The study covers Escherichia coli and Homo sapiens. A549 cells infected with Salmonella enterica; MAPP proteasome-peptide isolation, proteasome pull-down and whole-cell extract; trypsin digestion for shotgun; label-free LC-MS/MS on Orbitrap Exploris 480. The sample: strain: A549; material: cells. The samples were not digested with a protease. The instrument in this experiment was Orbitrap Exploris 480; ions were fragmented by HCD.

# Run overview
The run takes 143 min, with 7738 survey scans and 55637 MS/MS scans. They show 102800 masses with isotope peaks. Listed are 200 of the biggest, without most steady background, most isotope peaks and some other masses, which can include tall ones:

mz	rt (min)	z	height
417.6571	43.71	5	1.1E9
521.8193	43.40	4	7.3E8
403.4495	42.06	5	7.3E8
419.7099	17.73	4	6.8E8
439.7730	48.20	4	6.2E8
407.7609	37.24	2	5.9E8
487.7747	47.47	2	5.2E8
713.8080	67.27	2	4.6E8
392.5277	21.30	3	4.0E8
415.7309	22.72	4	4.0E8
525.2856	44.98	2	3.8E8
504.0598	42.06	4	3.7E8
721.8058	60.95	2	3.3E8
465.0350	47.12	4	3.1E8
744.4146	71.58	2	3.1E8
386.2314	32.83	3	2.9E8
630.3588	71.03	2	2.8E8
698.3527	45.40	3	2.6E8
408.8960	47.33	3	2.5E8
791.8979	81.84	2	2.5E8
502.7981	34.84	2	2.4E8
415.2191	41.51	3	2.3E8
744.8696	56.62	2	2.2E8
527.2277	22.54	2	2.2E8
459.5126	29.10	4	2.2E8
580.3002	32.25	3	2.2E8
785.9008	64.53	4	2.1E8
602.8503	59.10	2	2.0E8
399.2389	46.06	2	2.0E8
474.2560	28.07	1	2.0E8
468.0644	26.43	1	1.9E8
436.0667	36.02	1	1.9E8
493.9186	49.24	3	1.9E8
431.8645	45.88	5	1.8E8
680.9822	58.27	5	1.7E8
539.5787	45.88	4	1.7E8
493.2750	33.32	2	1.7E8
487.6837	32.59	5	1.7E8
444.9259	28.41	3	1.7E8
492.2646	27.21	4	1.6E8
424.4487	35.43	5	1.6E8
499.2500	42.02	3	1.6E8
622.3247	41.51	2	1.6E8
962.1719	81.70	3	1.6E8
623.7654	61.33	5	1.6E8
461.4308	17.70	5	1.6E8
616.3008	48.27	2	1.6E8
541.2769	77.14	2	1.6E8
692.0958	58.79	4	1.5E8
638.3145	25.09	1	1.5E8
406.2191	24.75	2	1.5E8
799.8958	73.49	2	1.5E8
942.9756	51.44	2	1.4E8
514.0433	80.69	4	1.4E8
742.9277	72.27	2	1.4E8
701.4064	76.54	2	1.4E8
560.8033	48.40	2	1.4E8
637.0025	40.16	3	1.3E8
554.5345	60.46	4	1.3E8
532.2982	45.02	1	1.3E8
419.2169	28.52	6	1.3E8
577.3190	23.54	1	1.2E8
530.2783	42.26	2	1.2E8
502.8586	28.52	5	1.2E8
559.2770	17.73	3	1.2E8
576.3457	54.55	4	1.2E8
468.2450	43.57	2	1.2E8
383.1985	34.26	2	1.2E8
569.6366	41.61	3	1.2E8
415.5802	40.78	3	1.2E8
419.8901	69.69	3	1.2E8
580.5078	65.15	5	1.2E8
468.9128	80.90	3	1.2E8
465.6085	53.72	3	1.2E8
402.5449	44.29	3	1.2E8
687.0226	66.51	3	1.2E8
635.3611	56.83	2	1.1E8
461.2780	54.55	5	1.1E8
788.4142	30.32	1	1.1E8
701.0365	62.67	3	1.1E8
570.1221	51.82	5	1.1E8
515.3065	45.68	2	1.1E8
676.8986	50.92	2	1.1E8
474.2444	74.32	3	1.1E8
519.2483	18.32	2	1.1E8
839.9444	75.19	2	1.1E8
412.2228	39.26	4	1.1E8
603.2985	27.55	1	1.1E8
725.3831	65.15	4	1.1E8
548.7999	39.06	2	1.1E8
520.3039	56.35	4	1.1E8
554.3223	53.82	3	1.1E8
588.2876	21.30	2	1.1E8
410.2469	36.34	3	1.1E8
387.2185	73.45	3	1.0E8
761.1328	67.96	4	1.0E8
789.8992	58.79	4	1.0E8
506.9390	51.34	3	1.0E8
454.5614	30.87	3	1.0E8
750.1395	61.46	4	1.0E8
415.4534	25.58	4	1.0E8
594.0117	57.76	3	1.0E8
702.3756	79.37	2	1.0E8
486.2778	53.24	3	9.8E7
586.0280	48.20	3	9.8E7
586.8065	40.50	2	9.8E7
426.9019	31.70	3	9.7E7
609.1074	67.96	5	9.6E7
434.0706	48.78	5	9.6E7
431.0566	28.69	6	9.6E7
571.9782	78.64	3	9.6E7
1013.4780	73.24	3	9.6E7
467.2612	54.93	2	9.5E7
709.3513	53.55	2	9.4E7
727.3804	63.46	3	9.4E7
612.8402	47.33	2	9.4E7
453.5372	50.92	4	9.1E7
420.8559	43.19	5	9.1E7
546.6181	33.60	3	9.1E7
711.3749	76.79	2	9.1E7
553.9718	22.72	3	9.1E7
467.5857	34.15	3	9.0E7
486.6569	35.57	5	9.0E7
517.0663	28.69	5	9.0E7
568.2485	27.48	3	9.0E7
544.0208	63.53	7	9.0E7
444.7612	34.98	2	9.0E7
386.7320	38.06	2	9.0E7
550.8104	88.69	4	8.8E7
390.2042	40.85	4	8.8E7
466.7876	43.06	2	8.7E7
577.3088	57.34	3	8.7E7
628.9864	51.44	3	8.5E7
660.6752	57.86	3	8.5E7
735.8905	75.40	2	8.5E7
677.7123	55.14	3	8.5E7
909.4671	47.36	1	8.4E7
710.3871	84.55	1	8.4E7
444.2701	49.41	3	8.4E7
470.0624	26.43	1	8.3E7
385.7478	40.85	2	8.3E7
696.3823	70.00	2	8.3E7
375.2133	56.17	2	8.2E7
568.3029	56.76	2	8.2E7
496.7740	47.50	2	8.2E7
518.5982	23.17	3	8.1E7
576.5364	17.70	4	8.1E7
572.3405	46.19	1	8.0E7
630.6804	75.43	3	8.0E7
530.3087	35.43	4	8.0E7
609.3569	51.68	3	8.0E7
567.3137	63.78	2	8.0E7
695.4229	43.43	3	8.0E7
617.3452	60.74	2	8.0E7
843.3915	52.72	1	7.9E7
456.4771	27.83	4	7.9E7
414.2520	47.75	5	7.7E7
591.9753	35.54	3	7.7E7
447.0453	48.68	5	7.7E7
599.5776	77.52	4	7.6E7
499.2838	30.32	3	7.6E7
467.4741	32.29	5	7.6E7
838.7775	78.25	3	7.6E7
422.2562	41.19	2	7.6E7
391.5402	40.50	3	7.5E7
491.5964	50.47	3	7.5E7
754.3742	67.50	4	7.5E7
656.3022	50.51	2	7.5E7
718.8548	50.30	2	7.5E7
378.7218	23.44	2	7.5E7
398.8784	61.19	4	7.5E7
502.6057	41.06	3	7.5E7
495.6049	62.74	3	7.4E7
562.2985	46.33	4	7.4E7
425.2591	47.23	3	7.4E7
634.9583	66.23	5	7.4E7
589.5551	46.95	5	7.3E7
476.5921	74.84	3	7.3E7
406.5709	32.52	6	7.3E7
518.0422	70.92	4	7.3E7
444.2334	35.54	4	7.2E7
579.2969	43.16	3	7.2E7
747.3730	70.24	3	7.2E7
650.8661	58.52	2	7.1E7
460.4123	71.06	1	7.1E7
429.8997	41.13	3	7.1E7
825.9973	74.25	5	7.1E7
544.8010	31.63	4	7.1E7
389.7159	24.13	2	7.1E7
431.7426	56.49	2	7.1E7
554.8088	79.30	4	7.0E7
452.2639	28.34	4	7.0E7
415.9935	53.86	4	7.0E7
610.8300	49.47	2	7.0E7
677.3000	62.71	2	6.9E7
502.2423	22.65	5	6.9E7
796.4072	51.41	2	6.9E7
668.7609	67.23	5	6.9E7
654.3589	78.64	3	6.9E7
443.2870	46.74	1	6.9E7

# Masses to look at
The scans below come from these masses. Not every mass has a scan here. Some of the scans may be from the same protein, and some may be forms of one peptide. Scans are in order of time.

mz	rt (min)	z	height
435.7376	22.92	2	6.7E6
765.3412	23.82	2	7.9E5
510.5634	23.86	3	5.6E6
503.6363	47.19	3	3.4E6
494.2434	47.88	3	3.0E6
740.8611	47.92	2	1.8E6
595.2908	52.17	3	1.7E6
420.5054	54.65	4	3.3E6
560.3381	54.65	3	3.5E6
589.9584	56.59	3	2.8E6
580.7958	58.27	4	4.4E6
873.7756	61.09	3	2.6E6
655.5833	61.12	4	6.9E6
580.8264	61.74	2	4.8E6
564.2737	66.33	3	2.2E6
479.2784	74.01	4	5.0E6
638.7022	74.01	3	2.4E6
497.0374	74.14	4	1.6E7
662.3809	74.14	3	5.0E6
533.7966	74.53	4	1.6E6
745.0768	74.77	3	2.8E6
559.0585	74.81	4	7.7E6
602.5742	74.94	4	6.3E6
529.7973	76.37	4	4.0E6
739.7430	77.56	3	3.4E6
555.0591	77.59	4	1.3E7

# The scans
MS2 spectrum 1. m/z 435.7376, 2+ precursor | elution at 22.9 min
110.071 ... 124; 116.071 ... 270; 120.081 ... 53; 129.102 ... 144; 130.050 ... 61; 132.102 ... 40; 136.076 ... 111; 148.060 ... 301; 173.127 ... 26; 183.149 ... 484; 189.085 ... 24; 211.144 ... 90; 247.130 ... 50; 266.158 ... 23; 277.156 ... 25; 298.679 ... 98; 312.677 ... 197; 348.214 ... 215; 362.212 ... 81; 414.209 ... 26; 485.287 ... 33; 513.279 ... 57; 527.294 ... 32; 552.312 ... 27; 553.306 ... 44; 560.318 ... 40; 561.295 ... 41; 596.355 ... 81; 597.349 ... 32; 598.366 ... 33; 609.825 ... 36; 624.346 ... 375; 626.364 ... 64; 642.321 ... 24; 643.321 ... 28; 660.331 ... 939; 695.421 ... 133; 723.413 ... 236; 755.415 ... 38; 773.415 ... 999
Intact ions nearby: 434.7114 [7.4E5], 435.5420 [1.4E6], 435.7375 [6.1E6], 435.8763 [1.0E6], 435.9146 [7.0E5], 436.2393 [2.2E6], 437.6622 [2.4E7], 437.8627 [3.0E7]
What each peak is: 130.050 is y1-H2O, 148.060 is y1, 183.149 is a2, 211.144 is b2, 247.130 is y2, 277.156 is b5 2+, 312.677 is b6 2+, 362.212 is b7 2+, 414.209 is internal GREA, 553.306 is b5, 596.355 is a6, 624.346 is b6, 642.321 is y6-H2O, 660.331 is y6, 695.421 is a7, 723.413 is b7, 773.415 is y7
First choice: PLGREAVE
Chance of being right: 99%

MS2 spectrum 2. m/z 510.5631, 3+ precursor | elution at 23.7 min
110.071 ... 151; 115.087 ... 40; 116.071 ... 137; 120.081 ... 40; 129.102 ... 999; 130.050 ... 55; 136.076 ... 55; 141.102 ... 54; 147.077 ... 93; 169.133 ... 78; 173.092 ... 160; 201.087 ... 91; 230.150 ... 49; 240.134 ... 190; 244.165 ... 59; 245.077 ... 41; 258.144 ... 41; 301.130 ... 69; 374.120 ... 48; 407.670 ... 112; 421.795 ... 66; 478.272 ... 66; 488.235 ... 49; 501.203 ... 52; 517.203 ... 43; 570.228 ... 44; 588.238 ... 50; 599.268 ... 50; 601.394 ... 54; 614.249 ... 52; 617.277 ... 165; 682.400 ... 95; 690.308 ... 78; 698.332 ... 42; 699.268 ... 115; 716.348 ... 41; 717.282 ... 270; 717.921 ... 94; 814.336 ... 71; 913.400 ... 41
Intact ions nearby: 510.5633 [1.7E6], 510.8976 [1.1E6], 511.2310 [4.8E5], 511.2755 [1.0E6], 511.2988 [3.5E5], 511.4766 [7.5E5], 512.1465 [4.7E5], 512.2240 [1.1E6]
What each peak is: 110.071 is Imm-H, 116.071 is y1, 136.076 is Imm-Y, 173.092 is a2, 201.087 is b2, 230.150 is internal EK-CO, 240.134 is internal EK-H2O, 244.165 is y2, 245.077 is internal ED, 258.144 is internal EK, 301.130 is internal YH, 374.120 is internal EDE, 407.670 is b7 2+, 488.235 is y4, 517.203 is internal EYHS, 570.228 is b5-H2O, 588.238 is b5, 599.268 is y5-H2O, 617.277 is y5, 698.332 is y6-H2O, 699.268 is b6-H2O, 716.348 is y6, 717.282 is b6, 814.336 is b7, 913.400 is b8
First choice: AEYHSEPVEDEKP
Chance of being right: 99%

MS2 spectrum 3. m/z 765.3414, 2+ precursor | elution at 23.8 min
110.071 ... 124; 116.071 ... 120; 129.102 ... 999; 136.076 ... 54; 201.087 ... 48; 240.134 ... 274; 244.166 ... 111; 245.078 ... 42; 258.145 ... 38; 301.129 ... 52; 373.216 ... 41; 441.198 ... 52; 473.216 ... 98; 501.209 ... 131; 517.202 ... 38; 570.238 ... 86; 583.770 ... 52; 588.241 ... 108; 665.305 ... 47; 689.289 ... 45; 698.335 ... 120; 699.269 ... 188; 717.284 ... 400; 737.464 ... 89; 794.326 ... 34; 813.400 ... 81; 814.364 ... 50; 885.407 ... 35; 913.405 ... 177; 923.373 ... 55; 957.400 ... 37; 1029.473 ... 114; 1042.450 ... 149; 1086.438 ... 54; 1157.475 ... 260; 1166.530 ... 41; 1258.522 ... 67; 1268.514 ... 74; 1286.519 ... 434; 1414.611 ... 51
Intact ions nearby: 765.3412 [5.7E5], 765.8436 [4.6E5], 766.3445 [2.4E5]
The same neutral mass as scan 2, in a different charge state and at about the same time. The peaks in common include that scan's b2, b5, b6, b8, y1 and y2.
What each peak is: 110.071 is Imm-H, 116.071 is y1, 136.076 is Imm-Y, 201.087 is b2, 240.134 is internal EK-H2O, 244.166 is y2, 245.078 is internal ED, 258.145 is internal EK, 301.129 is internal YH, 441.198 is internal PVED, 473.216 is a4, 501.209 is b4, 517.202 is internal EYHS, 570.238 is internal PVEDE, 583.770 is y10 2+, 588.241 is b5, 665.305 is y11 2+, 689.289 is a6, 698.335 is y6-H2O, 699.269 is b6-H2O, 717.284 is b6, 813.400 is y7, 885.407 is a8, 913.405 is b8, 1029.473 is y9, 1042.450 is b9, 1157.475 is b10, 1166.530 is y10, 1258.522 is a11, 1268.514 is b11-H2O, 1286.519 is b11, 1414.611 is b12
First choice: AEYHSEPVEDEKP
Chance of being right: 99%

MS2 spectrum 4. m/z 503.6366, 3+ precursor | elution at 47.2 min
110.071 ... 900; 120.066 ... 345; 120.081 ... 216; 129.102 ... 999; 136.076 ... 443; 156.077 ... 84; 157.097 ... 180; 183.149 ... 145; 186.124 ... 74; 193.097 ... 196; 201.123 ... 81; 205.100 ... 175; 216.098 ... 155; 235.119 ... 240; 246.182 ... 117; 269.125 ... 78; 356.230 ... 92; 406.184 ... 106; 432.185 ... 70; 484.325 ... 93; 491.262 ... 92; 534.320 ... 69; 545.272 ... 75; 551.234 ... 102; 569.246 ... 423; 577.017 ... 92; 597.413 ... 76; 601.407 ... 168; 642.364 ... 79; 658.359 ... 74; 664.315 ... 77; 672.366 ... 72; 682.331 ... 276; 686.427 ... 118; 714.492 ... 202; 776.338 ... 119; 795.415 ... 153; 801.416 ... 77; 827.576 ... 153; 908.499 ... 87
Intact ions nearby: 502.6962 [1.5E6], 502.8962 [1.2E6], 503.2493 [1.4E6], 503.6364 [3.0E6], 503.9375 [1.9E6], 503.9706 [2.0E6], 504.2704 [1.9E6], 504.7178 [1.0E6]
What each peak is: 110.071 is Imm-H, 136.076 is Imm-Y, 235.119 is b2, 246.182 is y2, 269.125 is internal PGN, 356.230 is internal KQV, 406.184 is b4, 432.185 is internal PGNY, 484.325 is internal KQVK, 545.272 is internal PGNYL, 551.234 is b5-H2O, 569.246 is b5, 601.407 is y5, 658.359 is internal PGNYLI, 664.315 is b6-H2O, 682.331 is b6, 686.427 is y12 2+, 714.492 is y6, 795.415 is b7, 827.576 is y7, 908.499 is b8
First choice: HPGNYLIIKQVKV
Chance of being right: 99%

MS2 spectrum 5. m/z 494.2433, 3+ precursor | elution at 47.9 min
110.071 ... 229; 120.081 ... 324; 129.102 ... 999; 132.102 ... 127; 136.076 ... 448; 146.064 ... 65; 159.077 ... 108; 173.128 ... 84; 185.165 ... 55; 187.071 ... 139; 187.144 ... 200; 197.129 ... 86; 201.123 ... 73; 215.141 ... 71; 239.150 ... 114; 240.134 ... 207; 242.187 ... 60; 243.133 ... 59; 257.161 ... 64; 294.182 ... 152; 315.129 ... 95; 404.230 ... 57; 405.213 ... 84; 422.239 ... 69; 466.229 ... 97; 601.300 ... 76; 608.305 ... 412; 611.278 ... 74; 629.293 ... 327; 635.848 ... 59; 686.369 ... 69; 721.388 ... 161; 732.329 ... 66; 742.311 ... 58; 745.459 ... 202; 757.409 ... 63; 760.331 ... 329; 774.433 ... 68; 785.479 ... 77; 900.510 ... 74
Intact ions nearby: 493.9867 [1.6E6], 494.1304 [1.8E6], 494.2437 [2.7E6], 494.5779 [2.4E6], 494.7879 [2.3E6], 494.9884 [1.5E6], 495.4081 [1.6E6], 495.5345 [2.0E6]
What each peak is: 120.081 is Imm-F, 136.076 is Imm-Y, 159.077 is internal GE-CO, 187.071 is internal GE, 257.161 is internal QK, 294.182 is y2, 315.129 is internal GEQ, 404.230 is y3-H2O, 405.213 is y3-NH3, 422.239 is y3, 466.229 is b4, 601.300 is a5, 608.305 is y5, 611.278 is b5-H2O, 629.293 is b5, 721.388 is y6, 760.331 is b6
First choice: KSSYYMIGEQKF
Chance of being right: 99%

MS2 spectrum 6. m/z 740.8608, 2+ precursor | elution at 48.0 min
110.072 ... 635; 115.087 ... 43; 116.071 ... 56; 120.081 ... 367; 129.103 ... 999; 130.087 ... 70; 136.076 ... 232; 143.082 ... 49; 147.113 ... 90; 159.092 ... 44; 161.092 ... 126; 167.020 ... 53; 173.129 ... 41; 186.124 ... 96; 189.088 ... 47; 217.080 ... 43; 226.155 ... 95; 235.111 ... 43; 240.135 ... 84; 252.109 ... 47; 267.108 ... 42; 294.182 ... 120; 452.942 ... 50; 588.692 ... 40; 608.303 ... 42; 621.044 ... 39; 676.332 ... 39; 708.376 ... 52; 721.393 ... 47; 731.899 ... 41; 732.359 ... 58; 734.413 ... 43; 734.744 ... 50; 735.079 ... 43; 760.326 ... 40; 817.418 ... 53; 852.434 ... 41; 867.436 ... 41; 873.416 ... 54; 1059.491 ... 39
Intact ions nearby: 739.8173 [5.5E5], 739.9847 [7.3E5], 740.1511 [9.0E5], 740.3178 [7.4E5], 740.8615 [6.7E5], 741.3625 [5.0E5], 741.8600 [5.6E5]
Same neutral mass as scan 5, at another charge and at about the same time. Recurring here: that scan's b6, y2, y5 and y6.
What each peak is: 120.081 is Imm-F, 136.076 is Imm-Y, 294.182 is y2, 608.303 is y5, 721.393 is y6, 732.359 is precursor-NH3 2+, 760.326 is b6, 852.434 is y7, 873.416 is b7, 1059.491 is b9
First choice: KSSYYMIGEQKF
Chance of being right: 90%

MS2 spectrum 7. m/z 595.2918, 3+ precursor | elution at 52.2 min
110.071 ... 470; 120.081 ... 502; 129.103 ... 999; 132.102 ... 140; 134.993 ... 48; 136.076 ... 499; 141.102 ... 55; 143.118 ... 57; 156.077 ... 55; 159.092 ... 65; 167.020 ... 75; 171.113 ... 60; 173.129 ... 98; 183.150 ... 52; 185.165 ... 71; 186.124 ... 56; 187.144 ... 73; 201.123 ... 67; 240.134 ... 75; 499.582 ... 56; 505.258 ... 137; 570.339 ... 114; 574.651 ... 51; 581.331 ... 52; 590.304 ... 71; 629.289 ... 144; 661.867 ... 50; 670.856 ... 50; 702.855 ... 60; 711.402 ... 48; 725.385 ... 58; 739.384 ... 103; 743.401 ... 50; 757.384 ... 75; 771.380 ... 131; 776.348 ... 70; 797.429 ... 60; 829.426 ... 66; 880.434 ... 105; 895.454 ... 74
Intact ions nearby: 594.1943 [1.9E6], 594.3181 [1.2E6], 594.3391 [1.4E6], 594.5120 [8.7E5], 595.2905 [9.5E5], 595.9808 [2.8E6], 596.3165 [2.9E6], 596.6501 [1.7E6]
What each peak is: 120.081 is Imm-F, 132.102 is y1, 136.076 is Imm-Y, 201.123 is y2-H2O, 581.331 is y5, 629.289 is b5, 776.348 is y13-NH3 2+, 895.454 is y8
First choice: KSSYYM[+15.9949]IGEQKFSSL
Chance of being right: 90%

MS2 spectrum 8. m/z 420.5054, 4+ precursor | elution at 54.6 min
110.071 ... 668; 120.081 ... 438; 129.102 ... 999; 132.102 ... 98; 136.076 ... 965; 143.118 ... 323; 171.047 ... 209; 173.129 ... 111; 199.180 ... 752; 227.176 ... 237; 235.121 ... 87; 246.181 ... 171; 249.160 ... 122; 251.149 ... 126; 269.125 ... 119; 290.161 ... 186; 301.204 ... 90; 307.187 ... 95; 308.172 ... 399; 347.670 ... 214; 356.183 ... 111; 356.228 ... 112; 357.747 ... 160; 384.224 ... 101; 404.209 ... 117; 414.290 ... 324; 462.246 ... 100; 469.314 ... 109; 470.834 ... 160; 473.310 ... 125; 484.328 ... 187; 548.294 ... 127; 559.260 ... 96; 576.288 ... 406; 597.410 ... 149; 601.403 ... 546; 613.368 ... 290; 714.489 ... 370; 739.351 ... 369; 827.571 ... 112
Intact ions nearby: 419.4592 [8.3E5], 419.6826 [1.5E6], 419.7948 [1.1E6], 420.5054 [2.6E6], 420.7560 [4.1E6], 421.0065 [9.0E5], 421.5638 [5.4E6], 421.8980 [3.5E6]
Against scan 4, this peptide measures about 170.10 Da heavier. Recurring here: that scan's y2, y5, y6 and y7. Moved by the same mass: that scan's b4 to 576.288 (b6 here), b5 to 739.351 (b7 here).
What each peak is: 110.071 is Imm-H, 136.076 is Imm-Y, 143.118 is a2, 173.129 is y3 2+, 199.180 is internal LI-CO, 227.176 is internal LI, 235.121 is internal HP, 246.181 is y2, 251.149 is internal LH, 269.125 is internal PGN, 290.161 is b3-H2O, 301.204 is y5 2+, 308.172 is b3, 356.228 is internal KQV, 357.747 is y6 2+, 414.290 is y7 2+, 462.246 is b5, 469.314 is internal IKQV, 470.834 is y8 2+, 473.310 is y4, 484.328 is internal KQVK, 548.294 is a6, 559.260 is b6-NH3, 576.288 is b6, 601.403 is y5, 714.489 is y6, 739.351 is b7, 827.571 is y7
First choice: GLHPGNYLIIKQVKV
Chance of being right: 99%

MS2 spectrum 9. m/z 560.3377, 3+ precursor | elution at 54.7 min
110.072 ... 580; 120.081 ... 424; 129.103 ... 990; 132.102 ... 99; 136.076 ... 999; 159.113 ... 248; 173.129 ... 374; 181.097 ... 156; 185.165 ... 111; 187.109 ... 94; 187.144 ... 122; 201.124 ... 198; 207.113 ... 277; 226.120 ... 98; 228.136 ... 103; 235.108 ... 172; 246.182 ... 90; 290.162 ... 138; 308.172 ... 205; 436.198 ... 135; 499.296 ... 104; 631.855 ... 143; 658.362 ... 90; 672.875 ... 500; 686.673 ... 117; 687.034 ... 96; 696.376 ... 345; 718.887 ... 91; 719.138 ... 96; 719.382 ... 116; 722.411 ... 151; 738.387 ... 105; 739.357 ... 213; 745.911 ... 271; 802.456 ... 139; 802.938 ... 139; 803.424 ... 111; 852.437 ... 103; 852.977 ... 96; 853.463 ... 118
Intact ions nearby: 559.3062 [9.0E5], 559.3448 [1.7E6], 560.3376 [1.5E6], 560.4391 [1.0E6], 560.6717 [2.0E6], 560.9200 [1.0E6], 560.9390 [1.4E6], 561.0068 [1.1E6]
Same neutral mass as scan 8, at another charge and at about the same time. Shared peaks include that scan's b3, b7, y2 and y3 2+.
What each peak is: 110.072 is Imm-H, 136.076 is Imm-Y, 173.129 is y3 2+, 246.182 is y2, 290.162 is b3-H2O, 308.172 is b3, 658.362 is internal PGNYLI, 739.357 is b7, 852.437 is b8
First choice: GLHPGNYLIIKQVKV
Chance of being right: 90%

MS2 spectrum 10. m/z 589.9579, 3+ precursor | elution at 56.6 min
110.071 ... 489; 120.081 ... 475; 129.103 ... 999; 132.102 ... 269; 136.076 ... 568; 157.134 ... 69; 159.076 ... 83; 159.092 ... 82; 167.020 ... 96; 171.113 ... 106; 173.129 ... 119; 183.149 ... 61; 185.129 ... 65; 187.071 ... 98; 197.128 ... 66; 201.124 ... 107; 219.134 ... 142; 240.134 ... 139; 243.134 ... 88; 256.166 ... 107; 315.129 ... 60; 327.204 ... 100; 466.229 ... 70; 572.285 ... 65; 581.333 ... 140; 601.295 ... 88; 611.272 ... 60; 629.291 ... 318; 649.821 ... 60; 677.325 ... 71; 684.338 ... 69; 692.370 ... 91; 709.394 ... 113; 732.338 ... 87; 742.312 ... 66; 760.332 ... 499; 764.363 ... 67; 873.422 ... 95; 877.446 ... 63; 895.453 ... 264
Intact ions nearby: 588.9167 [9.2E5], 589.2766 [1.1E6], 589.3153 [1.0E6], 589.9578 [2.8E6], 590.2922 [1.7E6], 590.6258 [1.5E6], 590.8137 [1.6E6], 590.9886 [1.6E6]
Compared with scan 7, the neutral mass is about 16.00 Da lighter. Recurring here: scan 7's b5, y1, y5 and y8.
What each peak is: 120.081 is Imm-F, 132.102 is y1, 136.076 is Imm-Y, 159.076 is internal GE-CO, 171.113 is internal IG, 187.071 is internal GE, 201.124 is y2-H2O, 219.134 is y2, 315.129 is internal GEQ, 466.229 is b4, 581.333 is y5, 601.295 is a5, 611.272 is b5-H2O, 629.291 is b5, 692.370 is y6-NH3, 709.394 is y6, 732.338 is a6, 742.312 is b6-H2O, 760.332 is b6, 873.422 is b7, 877.446 is y8-H2O, 895.453 is y8
First choice: KSSYYMIGEQKFSSL
Chance of being right: 99%

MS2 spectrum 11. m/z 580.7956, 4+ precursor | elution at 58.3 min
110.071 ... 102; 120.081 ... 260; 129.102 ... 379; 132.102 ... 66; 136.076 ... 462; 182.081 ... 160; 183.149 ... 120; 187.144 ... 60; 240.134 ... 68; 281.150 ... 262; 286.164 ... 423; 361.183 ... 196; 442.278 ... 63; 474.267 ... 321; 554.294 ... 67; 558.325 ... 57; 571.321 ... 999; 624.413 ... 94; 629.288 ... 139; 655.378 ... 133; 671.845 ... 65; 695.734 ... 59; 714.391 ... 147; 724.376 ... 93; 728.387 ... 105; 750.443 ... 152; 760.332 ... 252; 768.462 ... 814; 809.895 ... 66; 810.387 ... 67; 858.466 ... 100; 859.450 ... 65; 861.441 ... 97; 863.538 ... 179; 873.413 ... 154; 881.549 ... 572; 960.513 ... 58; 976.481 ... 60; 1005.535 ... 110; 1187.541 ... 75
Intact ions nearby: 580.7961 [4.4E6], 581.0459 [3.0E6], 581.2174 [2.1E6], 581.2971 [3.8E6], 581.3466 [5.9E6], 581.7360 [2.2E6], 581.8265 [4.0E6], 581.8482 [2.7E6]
Against scan 10, this peptide measures about 552.30 Da heavier. The peaks in common include that scan's b5, b6 and b7.
What each peak is: 120.081 is Imm-F, 136.076 is Imm-Y, 286.164 is y5 2+, 361.183 is y3, 474.267 is y4, 554.294 is y5-NH3, 571.321 is y5, 629.288 is b5, 724.376 is y13 2+, 760.332 is b6, 858.466 is y8, 873.413 is b7, 1005.535 is y9, 1187.541 is b10
First choice: KSSYYMIGEQKFSSLPLGRE
Chance of being right: 90%

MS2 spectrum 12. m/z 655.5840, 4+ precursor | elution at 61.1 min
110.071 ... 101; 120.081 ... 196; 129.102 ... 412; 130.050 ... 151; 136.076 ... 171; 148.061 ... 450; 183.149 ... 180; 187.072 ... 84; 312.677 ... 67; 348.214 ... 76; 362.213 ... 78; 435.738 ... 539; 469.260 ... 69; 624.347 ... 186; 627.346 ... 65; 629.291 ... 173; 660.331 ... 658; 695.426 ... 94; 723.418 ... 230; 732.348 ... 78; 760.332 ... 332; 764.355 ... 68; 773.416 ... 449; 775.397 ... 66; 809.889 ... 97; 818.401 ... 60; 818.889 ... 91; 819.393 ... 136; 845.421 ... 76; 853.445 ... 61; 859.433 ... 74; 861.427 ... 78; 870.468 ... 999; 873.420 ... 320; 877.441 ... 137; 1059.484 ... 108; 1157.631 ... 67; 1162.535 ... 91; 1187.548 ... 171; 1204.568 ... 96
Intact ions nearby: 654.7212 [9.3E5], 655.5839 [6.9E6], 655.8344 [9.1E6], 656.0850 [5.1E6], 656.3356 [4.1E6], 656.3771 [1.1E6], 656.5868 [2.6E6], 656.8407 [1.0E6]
Against scan 11, this peptide measures about 299.15 Da heavier. The peaks in common include that scan's b5, b6, b7 and b10. Moved by the same mass, divided by the ion's charge: that scan's y3 to 660.331 (y6 here), y4 to 773.416 (y7 here), y5 to 870.468 (y8 here), y5 2+ to 435.738 (y8 2+ here).
What each peak is: 120.081 is Imm-F, 130.050 is y1-H2O, 136.076 is Imm-Y, 148.061 is y1, 187.072 is internal GE, 435.738 is y8 2+, 624.347 is internal PLGREA, 629.291 is b5, 660.331 is y6, 760.332 is b6, 773.416 is y7, 809.889 is b14-H2O 2+, 818.889 is b14 2+, 819.393 is b14 2+ 13C, 845.421 is a7, 853.445 is y8-NH3, 870.468 is y8, 873.420 is b7, 1059.484 is b9, 1187.548 is b10
First choice: KSSYYMIGEQKFSSLPLGREAVE
Chance of being right: 99%

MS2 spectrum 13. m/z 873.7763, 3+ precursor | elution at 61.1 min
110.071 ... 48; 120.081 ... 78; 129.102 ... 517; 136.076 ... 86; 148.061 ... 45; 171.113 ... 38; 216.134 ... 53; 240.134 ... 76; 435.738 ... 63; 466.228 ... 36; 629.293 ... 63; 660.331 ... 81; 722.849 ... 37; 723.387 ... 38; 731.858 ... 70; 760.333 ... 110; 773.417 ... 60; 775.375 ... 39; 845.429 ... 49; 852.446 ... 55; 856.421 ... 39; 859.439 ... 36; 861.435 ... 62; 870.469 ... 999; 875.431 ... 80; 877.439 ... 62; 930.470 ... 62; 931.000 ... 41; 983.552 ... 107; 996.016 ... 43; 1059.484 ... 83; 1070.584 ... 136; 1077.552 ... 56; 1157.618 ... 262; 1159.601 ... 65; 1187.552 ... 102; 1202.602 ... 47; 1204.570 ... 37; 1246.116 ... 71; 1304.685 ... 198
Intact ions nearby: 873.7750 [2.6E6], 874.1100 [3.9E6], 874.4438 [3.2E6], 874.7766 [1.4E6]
The same neutral mass as scan 12, at another charge and at about the same time. Recurring here: scan 12's b6, b9, b10, y1, y6, y7, y8 and y8 2+.
What each peak is: 120.081 is Imm-F, 136.076 is Imm-Y, 148.061 is y1, 171.113 is internal IG, 216.134 is b2, 435.738 is y8 2+, 466.228 is b4, 629.293 is b5, 660.331 is y6, 722.849 is b12-H2O 2+, 731.858 is b12 2+, 760.333 is b6, 773.417 is y7, 775.375 is b13 2+, 870.469 is y8, 875.431 is b15 2+, 983.552 is y9, 996.016 is y18 2+, 1059.484 is b9, 1070.584 is y10, 1077.552 is y19 2+, 1157.618 is y11, 1187.552 is b10, 1202.602 is y21 2+, 1246.116 is y22 2+, 1304.685 is y12
First choice: KSSYYMIGEQKFSSLPLGREAVE
Chance of being right: 99%

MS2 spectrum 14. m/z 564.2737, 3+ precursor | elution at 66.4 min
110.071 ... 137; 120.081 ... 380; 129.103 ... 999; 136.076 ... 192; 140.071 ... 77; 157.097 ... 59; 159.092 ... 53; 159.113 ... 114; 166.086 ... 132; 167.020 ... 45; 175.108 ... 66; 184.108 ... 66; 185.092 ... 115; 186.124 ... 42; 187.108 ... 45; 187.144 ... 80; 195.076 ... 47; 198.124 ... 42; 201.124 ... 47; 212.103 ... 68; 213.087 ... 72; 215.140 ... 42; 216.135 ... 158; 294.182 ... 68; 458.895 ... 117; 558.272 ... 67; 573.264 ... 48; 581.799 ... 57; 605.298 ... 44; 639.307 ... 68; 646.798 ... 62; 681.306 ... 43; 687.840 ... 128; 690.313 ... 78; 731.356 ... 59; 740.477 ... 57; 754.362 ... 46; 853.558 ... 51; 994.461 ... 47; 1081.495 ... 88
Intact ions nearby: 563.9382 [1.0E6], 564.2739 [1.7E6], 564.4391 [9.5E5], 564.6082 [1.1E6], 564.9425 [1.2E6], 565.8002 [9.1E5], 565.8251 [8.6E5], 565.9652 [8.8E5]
What each peak is: 120.081 is Imm-F, 136.076 is Imm-Y, 166.086 is y1, 212.103 is b2-H2O, 213.087 is b2-NH3, 294.182 is y2, 458.895 is y11 3+, 558.272 is precursor-H2O 3+, 573.264 is b10-H2O 2+, 581.799 is y9 2+, 639.307 is y10 2+, 646.798 is b11-H2O 2+, 687.840 is y11 2+, 690.313 is b12-H2O 2+, 731.356 is y12 2+, 754.362 is b13-H2O 2+
First choice: QTSPDSLRDYFSKF
Chance of being right: 90%

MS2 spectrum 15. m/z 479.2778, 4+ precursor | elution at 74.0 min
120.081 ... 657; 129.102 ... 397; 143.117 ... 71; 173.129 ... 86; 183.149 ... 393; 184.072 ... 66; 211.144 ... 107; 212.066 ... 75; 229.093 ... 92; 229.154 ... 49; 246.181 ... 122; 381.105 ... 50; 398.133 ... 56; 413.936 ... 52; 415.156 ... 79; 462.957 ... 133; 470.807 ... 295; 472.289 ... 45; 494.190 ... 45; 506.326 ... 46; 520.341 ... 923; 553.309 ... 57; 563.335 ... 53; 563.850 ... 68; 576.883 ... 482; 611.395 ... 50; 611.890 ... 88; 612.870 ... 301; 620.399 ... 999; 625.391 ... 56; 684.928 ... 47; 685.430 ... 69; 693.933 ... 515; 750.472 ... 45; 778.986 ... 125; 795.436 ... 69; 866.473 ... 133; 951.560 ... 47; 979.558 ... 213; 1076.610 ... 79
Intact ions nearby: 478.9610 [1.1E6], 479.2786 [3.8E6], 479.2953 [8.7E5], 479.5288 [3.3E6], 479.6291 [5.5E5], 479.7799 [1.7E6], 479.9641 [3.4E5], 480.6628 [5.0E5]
What each peak is: 120.081 is Imm-F, 211.144 is y2-H2O, 212.066 is b2-NH3, 229.093 is b2, 229.154 is y2, 398.133 is b4-NH3, 413.936 is y11 3+, 415.156 is b4, 462.957 is y12 3+, 470.807 is y8 2+, 472.289 is y4, 520.341 is y9 2+, 576.883 is y10 2+, 611.395 is y11-H2O 2+, 611.890 is y11-NH3 2+, 620.399 is y11 2+, 684.928 is y12-H2O 2+, 685.430 is y12-H2O 2+ 13C, 693.933 is y12 2+, 750.472 is y13 2+, 778.986 is y14 2+
First choice: NNEGLFSLVARKLSRPL
Chance of being right: 99%

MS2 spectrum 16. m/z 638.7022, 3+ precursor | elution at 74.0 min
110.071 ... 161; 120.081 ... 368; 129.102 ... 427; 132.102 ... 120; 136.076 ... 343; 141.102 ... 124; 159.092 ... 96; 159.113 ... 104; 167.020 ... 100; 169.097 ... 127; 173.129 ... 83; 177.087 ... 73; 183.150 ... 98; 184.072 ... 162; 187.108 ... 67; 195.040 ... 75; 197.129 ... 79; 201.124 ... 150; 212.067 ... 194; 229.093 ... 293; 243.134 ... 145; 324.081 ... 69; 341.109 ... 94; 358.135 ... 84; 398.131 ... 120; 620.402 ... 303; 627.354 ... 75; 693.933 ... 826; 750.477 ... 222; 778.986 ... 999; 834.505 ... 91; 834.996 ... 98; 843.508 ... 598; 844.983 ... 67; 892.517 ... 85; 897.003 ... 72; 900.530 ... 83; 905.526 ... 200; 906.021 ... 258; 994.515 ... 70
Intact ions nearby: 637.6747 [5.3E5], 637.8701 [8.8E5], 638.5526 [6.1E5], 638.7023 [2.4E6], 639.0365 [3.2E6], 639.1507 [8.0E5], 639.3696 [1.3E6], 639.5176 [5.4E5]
Same neutral mass as scan 15, at another charge and at about the same time. Recurring here: that scan's b2, y11 2+, y12 2+, y13 2+ and y14 2+.
What each peak is: 120.081 is Imm-F, 132.102 is y1, 173.129 is internal SL-CO, 201.124 is internal SL, 212.067 is b2-NH3, 229.093 is b2, 341.109 is b3-NH3, 358.135 is b3, 398.131 is b4-NH3, 620.402 is y11 2+, 693.933 is y12 2+, 750.477 is y13 2+, 778.986 is y14 2+, 834.505 is y15-H2O 2+, 834.996 is y15-NH3 2+, 843.508 is y15 2+, 900.530 is y16 2+
First choice: NNEGLFSLVARKLSRPL
Chance of being right: 90%

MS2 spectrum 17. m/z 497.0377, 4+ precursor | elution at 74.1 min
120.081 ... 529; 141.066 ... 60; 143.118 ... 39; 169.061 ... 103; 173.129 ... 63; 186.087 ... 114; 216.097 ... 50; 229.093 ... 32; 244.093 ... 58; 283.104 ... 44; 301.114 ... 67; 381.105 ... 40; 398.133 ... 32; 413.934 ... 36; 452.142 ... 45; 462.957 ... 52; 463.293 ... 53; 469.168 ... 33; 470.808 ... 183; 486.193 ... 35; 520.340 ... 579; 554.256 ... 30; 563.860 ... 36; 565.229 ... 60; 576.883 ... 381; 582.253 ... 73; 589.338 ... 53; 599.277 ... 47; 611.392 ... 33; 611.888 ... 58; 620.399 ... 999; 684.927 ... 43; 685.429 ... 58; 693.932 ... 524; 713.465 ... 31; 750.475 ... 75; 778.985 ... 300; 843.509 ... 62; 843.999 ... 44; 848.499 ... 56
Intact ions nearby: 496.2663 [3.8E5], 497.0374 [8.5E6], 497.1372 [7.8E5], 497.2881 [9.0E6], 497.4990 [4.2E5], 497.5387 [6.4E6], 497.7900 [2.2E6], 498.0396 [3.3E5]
Compared with scan 16, the neutral mass is about 71.04 Da heavier. Recurring here: scan 16's y11 2+, y12 2+, y13 2+, y14 2+ and y15 2+.
What each peak is: 120.081 is Imm-F, 169.061 is b2-NH3, 186.087 is b2, 216.097 is internal NE-CO, 229.093 is internal NN, 244.093 is internal NE, 283.104 is b3-NH3, 301.114 is internal NEG, 413.934 is y11 3+, 462.957 is y12 3+, 463.293 is y12 3+ 13C, 469.168 is b5-NH3, 470.808 is y8 2+, 486.193 is b5, 520.340 is y9 2+, 576.883 is y10 2+, 582.253 is b6-NH3, 599.277 is b6, 611.392 is y11-H2O 2+, 611.888 is y11-NH3 2+, 620.399 is y11 2+, 684.927 is y12-H2O 2+, 685.429 is y12-H2O 2+ 13C, 693.932 is y12 2+, 713.465 is y6, 750.475 is y13 2+, 778.985 is y14 2+, 843.509 is y15 2+
First choice: ANNEGLFSLVARKLSRPL
Chance of being right: 99%

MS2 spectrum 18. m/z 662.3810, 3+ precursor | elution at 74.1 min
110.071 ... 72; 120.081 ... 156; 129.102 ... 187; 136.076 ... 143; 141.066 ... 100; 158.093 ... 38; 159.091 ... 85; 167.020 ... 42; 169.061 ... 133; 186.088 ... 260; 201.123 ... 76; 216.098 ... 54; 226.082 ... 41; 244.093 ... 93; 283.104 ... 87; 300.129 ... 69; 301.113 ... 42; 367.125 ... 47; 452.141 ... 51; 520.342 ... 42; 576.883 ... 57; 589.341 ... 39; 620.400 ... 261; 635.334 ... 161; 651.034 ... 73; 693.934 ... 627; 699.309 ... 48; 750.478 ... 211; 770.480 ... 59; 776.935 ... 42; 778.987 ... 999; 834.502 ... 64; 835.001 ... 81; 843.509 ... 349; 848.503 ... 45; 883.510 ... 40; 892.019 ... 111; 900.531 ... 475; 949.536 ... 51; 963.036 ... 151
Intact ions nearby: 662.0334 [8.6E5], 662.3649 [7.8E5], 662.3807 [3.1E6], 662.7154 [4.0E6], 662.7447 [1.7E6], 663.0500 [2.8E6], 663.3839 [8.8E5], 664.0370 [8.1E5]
Same neutral mass as scan 17, at another charge and at about the same time. Recurring here: that scan's b2, y9 2+, y10 2+, y11 2+, y12 2+, y13 2+, y14 2+ and y15 2+.
What each peak is: 120.081 is Imm-F, 158.093 is a2, 169.061 is b2-NH3, 186.088 is b2, 201.123 is internal SL, 216.098 is internal NE-CO, 226.082 is internal NE-H2O, 244.093 is internal NE, 283.104 is b3-NH3, 300.129 is b3, 301.113 is internal NEG, 520.342 is y9 2+, 576.883 is y10 2+, 620.400 is y11 2+, 693.934 is y12 2+, 750.478 is y13 2+, 770.480 is y14-NH3 2+, 778.987 is y14 2+, 834.502 is y15-H2O 2+, 835.001 is y15-NH3 2+, 843.509 is y15 2+, 892.019 is y16-NH3 2+, 900.531 is y16 2+
First choice: ANNEGLFSLVARKLSRPL
Chance of being right: 90%

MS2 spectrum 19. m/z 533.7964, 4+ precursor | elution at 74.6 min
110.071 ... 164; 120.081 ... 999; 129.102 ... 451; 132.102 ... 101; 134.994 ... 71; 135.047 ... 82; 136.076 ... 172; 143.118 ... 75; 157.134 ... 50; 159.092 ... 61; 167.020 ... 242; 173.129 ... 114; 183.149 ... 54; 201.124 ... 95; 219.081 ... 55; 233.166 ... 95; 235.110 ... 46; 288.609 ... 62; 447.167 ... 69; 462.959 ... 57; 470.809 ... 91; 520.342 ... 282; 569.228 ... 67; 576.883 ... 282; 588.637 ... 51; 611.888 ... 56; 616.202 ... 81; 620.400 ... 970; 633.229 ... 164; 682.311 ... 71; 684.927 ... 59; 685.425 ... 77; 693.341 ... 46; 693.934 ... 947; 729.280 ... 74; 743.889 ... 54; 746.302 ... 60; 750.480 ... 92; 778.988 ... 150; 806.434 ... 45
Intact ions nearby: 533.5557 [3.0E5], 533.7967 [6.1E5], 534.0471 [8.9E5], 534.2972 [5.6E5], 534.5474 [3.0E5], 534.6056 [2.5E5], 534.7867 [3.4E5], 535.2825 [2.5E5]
Relative to scan 17, this peptide measures about 147.03 Da heavier. Shared peaks include scan 17's y8 2+, y9 2+, y10 2+, y11 2+, y12 2+, y12 3+, y13 2+ and y14 2+. Shifted by that mass: that scan's b5 to 633.229 (b6 here).
What each peak is: 120.081 is Imm-F, 132.102 is y1, 173.129 is internal SL-CO, 201.124 is internal SL, 219.081 is b2, 235.110 is internal FS, 447.167 is b4, 462.959 is y12 3+, 470.809 is y8 2+, 520.342 is y9 2+, 576.883 is y10 2+, 611.888 is y11-NH3 2+, 616.202 is b6-NH3, 620.400 is y11 2+, 633.229 is b6, 684.927 is y12-H2O 2+, 685.425 is y12-NH3 2+, 693.934 is y12 2+, 750.480 is y13 2+, 778.988 is y14 2+
First choice: M[+15.9949]ANNEGLFSLVARKLSRPL
Chance of being right: 99%

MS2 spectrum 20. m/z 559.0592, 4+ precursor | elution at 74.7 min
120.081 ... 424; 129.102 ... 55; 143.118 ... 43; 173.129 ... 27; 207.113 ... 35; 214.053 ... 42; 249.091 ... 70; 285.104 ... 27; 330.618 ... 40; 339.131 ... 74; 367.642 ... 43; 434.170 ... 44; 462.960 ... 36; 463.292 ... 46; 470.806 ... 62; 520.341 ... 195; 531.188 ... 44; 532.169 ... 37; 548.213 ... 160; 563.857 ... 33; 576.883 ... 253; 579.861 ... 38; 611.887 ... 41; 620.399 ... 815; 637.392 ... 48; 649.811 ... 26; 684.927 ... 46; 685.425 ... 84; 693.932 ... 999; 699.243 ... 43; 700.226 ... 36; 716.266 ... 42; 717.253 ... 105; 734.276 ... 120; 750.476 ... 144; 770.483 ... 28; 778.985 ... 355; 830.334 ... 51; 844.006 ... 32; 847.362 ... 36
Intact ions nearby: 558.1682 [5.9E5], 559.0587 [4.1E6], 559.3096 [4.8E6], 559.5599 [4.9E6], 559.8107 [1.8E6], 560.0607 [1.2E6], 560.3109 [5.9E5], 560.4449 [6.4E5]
Relative to scan 19, this peptide measures about 101.05 Da heavier. The peaks in common include that scan's y8 2+, y9 2+, y10 2+, y11 2+, y12 2+, y12 3+, y13 2+ and y14 2+. Moved by the same mass: that scan's b4 to 548.213 (b5 here), b6 to 734.276 (b7 here).
What each peak is: 120.081 is Imm-F, 249.091 is b2, 434.170 is b4, 462.960 is y12 3+, 463.292 is y12 3+ 13C, 470.806 is y8 2+, 520.341 is y9 2+, 531.188 is b5-NH3, 548.213 is b5, 576.883 is y10 2+, 611.887 is y11-NH3 2+, 620.399 is y11 2+, 684.927 is y12-H2O 2+, 685.425 is y12-NH3 2+, 693.932 is y12 2+, 716.266 is b7-H2O, 717.253 is b7-NH3, 734.276 is b7, 750.476 is y13 2+, 778.985 is y14 2+, 830.334 is b8-NH3, 847.362 is b8
First choice: TM[+15.9949]ANNEGLFSLVARKLSRPL
Chance of being right: 99%

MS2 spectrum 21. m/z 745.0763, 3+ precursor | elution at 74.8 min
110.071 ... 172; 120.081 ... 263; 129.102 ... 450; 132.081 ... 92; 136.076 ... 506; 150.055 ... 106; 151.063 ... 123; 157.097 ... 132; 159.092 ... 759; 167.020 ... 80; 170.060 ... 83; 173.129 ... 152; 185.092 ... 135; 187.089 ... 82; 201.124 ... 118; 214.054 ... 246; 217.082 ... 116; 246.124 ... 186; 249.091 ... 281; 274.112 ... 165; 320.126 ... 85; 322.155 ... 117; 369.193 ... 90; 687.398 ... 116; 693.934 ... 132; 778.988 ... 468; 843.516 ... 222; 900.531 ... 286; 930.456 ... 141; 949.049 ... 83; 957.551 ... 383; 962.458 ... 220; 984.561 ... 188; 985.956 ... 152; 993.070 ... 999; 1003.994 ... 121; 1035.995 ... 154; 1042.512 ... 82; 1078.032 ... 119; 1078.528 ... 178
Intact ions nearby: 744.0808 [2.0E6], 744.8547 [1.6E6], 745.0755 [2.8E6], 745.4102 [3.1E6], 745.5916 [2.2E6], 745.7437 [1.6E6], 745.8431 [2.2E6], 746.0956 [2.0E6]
Same neutral mass as scan 20, at another charge and at about the same time. The peaks in common include scan 20's b2, y12 2+ and y14 2+.
What each peak is: 120.081 is Imm-F, 185.092 is b2-CH4SO, 249.091 is b2, 320.126 is b3, 693.934 is y12 2+, 778.988 is y14 2+, 843.516 is y15 2+, 900.531 is y16 2+, 957.551 is y17 2+, 984.561 is y18-NH3 2+, 993.070 is y18 2+
First choice: TM[+15.9949]ANNEGLFSLVARKLSRPL
Chance of being right: 90%

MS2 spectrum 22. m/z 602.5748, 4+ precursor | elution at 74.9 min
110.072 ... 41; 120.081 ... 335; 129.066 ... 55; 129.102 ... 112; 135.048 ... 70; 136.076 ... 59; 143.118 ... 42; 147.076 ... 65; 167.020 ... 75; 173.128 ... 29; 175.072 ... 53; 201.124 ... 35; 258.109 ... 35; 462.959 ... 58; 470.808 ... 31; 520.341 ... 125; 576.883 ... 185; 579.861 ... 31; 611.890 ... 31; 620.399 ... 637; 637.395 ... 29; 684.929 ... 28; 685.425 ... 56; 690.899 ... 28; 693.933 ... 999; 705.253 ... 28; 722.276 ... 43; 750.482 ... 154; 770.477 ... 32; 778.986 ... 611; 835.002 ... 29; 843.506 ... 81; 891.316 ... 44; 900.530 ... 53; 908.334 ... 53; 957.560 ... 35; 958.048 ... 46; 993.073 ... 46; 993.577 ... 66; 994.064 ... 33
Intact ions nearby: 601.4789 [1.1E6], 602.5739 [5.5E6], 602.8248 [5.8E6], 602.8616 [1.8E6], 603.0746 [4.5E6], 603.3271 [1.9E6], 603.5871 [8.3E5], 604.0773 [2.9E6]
Against scan 20, the neutral mass is about 174.06 Da heavier. Shared peaks include that scan's y8 2+, y9 2+, y10 2+, y11 2+, y12 2+, y12 3+, y13 2+ and y14 2+. Shifted by that mass: that scan's b5 to 722.276 (b7 here), b7 to 908.334 (b9 here).
What each peak is: 120.081 is Imm-F, 147.076 is a2, 173.128 is internal SL-CO, 175.072 is b2, 201.124 is internal SL, 258.109 is b3-H2O, 462.959 is y12 3+, 470.808 is y8 2+, 520.341 is y9 2+, 576.883 is y10 2+, 611.890 is y11-NH3 2+, 620.399 is y11 2+, 684.929 is y12-H2O 2+, 685.425 is y12-NH3 2+, 693.933 is y12 2+, 705.253 is b7-NH3, 722.276 is b7, 750.482 is y13 2+, 770.477 is y14-NH3 2+, 778.986 is y14 2+, 835.002 is y15-NH3 2+, 843.506 is y15 2+, 891.316 is b9-NH3, 900.530 is y16 2+, 908.334 is b9, 957.560 is y17 2+, 993.073 is y18 2+, 993.577 is y18 2+ 13C
First choice: SSTM[+15.9949]ANNEGLFSLVARKLSRPL
Chance of being right: 99%

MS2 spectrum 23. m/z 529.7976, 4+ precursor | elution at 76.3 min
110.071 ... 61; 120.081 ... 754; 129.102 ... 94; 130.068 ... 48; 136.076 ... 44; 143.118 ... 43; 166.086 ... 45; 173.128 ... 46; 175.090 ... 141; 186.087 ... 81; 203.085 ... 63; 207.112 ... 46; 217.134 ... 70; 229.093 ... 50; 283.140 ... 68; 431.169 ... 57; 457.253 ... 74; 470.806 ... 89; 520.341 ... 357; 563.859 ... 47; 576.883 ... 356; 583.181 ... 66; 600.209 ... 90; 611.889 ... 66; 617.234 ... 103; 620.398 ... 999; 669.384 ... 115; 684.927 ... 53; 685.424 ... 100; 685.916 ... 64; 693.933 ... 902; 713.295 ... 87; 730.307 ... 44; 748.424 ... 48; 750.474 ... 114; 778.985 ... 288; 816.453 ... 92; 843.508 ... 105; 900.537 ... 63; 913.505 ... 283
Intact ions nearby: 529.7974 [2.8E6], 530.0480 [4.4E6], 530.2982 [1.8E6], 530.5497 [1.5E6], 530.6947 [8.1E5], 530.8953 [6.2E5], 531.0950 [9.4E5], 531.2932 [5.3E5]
Against scan 19, this peptide measures about 16.00 Da lighter. Recurring here: scan 19's y8 2+, y9 2+, y10 2+, y11 2+, y12 2+, y13 2+ and y14 2+. Shifted by that mass: scan 19's b2 to 203.085, b4 to 431.169, b6 to 617.234.
What each peak is: 120.081 is Imm-F, 175.090 is a2, 186.087 is internal AN, 203.085 is b2, 229.093 is internal NN, 431.169 is b4, 470.806 is y8 2+, 520.341 is y9 2+, 576.883 is y10 2+, 600.209 is b6-NH3, 611.889 is y11-NH3 2+, 617.234 is b6, 620.398 is y11 2+, 684.927 is y12-H2O 2+, 685.424 is y12-NH3 2+, 693.933 is y12 2+, 713.295 is b7-NH3, 750.474 is y13 2+, 778.985 is y14 2+, 843.508 is y15 2+, 900.537 is y16 2+
First choice: MANNEGLFSLVARKLSRPL
Chance of being right: 99%
Looks chimeric with: PGQLNADLRKLAVNM[+15.9949]VPFPRLHF/5 at m/z 530.70, with 166.086 is y1, 283.140 is b3, 669.384 is y5, 816.453 is y6, 913.505 is y7

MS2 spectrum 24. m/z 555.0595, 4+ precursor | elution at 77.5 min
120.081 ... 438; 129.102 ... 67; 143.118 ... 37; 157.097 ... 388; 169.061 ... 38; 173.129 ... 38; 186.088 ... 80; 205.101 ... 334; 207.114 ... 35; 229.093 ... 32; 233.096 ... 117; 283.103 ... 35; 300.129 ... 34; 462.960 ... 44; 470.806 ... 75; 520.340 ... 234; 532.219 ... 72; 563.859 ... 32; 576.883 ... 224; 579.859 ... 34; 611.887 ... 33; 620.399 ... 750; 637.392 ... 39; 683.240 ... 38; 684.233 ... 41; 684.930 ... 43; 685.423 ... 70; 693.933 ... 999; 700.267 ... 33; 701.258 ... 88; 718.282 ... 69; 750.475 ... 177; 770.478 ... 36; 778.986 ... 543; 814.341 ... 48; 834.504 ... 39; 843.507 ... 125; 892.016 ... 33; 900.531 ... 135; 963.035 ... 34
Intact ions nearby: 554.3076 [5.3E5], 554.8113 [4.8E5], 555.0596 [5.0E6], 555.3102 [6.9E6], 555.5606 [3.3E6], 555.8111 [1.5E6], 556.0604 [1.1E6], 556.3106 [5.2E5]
Compared with scan 21, this peptide measures about 16.00 Da lighter. Shared peaks include scan 21's y12 2+, y14 2+, y15 2+ and y16 2+. Shifted by that mass: that scan's b2 to 233.096.
What each peak is: 120.081 is Imm-F, 186.088 is internal AN, 205.101 is a2, 229.093 is internal NN, 233.096 is b2, 300.129 is internal ANN, 462.960 is y12 3+, 470.806 is y8 2+, 520.340 is y9 2+, 532.219 is b5, 576.883 is y10 2+, 611.887 is y11-NH3 2+, 620.399 is y11 2+, 684.930 is y12-H2O 2+, 685.423 is y12-NH3 2+, 693.933 is y12 2+, 700.267 is b7-H2O, 701.258 is b7-NH3, 718.282 is b7, 750.475 is y13 2+, 770.478 is y14-NH3 2+, 778.986 is y14 2+, 814.341 is b8-NH3, 834.504 is y15-H2O 2+, 843.507 is y15 2+, 892.016 is y16-NH3 2+, 900.531 is y16 2+
First choice: TMANNEGLFSLVARKLSRPL
Chance of being right: 99%

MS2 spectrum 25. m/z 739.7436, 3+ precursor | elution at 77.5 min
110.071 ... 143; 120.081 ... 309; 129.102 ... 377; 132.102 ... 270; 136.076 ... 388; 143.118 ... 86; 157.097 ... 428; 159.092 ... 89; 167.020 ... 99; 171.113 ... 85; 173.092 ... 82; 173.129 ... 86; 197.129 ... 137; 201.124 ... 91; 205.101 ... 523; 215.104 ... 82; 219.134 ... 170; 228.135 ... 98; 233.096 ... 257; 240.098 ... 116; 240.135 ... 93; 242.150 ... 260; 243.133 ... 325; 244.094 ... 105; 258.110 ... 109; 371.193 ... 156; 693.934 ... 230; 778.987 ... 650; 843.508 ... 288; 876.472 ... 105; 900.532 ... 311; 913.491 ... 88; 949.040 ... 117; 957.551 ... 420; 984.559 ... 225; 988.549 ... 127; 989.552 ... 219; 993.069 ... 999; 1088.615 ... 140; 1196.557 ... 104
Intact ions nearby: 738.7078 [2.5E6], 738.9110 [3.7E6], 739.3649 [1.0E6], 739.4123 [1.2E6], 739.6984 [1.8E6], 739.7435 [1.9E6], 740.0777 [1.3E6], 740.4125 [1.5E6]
Same neutral mass as scan 24, in a different charge state and at about the same time. The peaks in common include that scan's b2, y12 2+, y14 2+, y15 2+ and y16 2+.
What each peak is: 120.081 is Imm-F, 132.102 is y1, 143.118 is internal GL-CO, 171.113 is internal GL, 173.129 is internal SL-CO, 201.124 is internal SL, 205.101 is a2, 228.135 is y4-NH3 2+, 233.096 is b2, 244.094 is internal NE, 693.934 is y12 2+, 778.987 is y14 2+, 843.508 is y15 2+, 900.532 is y16 2+, 949.040 is y17-NH3 2+, 957.551 is y17 2+, 984.559 is y18-NH3 2+, 993.069 is y18 2+
First choice: TMANNEGLFSLVARKLSRPL
Chance of being right: 90%

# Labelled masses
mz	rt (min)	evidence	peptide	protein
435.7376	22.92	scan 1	PLGREAVE	NNMT
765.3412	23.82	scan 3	AEYHSEPVEDEKP	DDX6
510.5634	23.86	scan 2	AEYHSEPVEDEKP	DDX6
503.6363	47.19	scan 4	HPGNYLIIKQVKV	RNF135
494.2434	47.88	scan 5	KSSYYMIGEQKF	NNMT
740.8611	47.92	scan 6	KSSYYMIGEQKF	NNMT
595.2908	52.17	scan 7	KSSYYM[+15.9949]IGEQKFSSL	NNMT
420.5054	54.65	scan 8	GLHPGNYLIIKQVKV	RNF135
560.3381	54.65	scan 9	GLHPGNYLIIKQVKV	RNF135
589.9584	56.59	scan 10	KSSYYMIGEQKFSSL	NNMT
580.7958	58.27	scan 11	KSSYYMIGEQKFSSLPLGRE	NNMT
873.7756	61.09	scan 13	KSSYYMIGEQKFSSLPLGREAVE	NNMT
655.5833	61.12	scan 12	KSSYYMIGEQKFSSLPLGREAVE	NNMT
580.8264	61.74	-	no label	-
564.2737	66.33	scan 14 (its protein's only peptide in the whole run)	QTSPDSLRDYFSKF	MSI2 (rests on one peptide)
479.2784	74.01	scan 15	NNEGLFSLVARKLSRPL	NNMT
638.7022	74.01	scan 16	NNEGLFSLVARKLSRPL	NNMT
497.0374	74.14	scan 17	ANNEGLFSLVARKLSRPL	NNMT
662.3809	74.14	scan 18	ANNEGLFSLVARKLSRPL	NNMT
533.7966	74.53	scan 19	M[+15.9949]ANNEGLFSLVARKLSRPL	NNMT
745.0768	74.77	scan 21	TM[+15.9949]ANNEGLFSLVARKLSRPL	NNMT
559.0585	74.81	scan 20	TM[+15.9949]ANNEGLFSLVARKLSRPL	NNMT
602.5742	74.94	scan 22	SSTM[+15.9949]ANNEGLFSLVARKLSRPL	NNMT
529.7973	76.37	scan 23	MANNEGLFSLVARKLSRPL	NNMT
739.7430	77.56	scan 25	TMANNEGLFSLVARKLSRPL	NNMT
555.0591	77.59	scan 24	TMANNEGLFSLVARKLSRPL	NNMT

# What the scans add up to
- Scans 1, 5, 6, 7, 10, 11, 12, 13, 15, 16, 17, 18, 19, 20, 21, 22, 23, 24 and 25: 10 peptides of Nicotinamide N-methyltransferase (NNMT, P40261). These scans cover residues 200-222 and 243-264 of its 264 residues.
- Scans 4, 8 and 9: 2 peptides of E3 ubiquitin-protein ligase RNF135 (RNF135, Q8IUD6). These scans cover residues 418-432 of its 432 residues.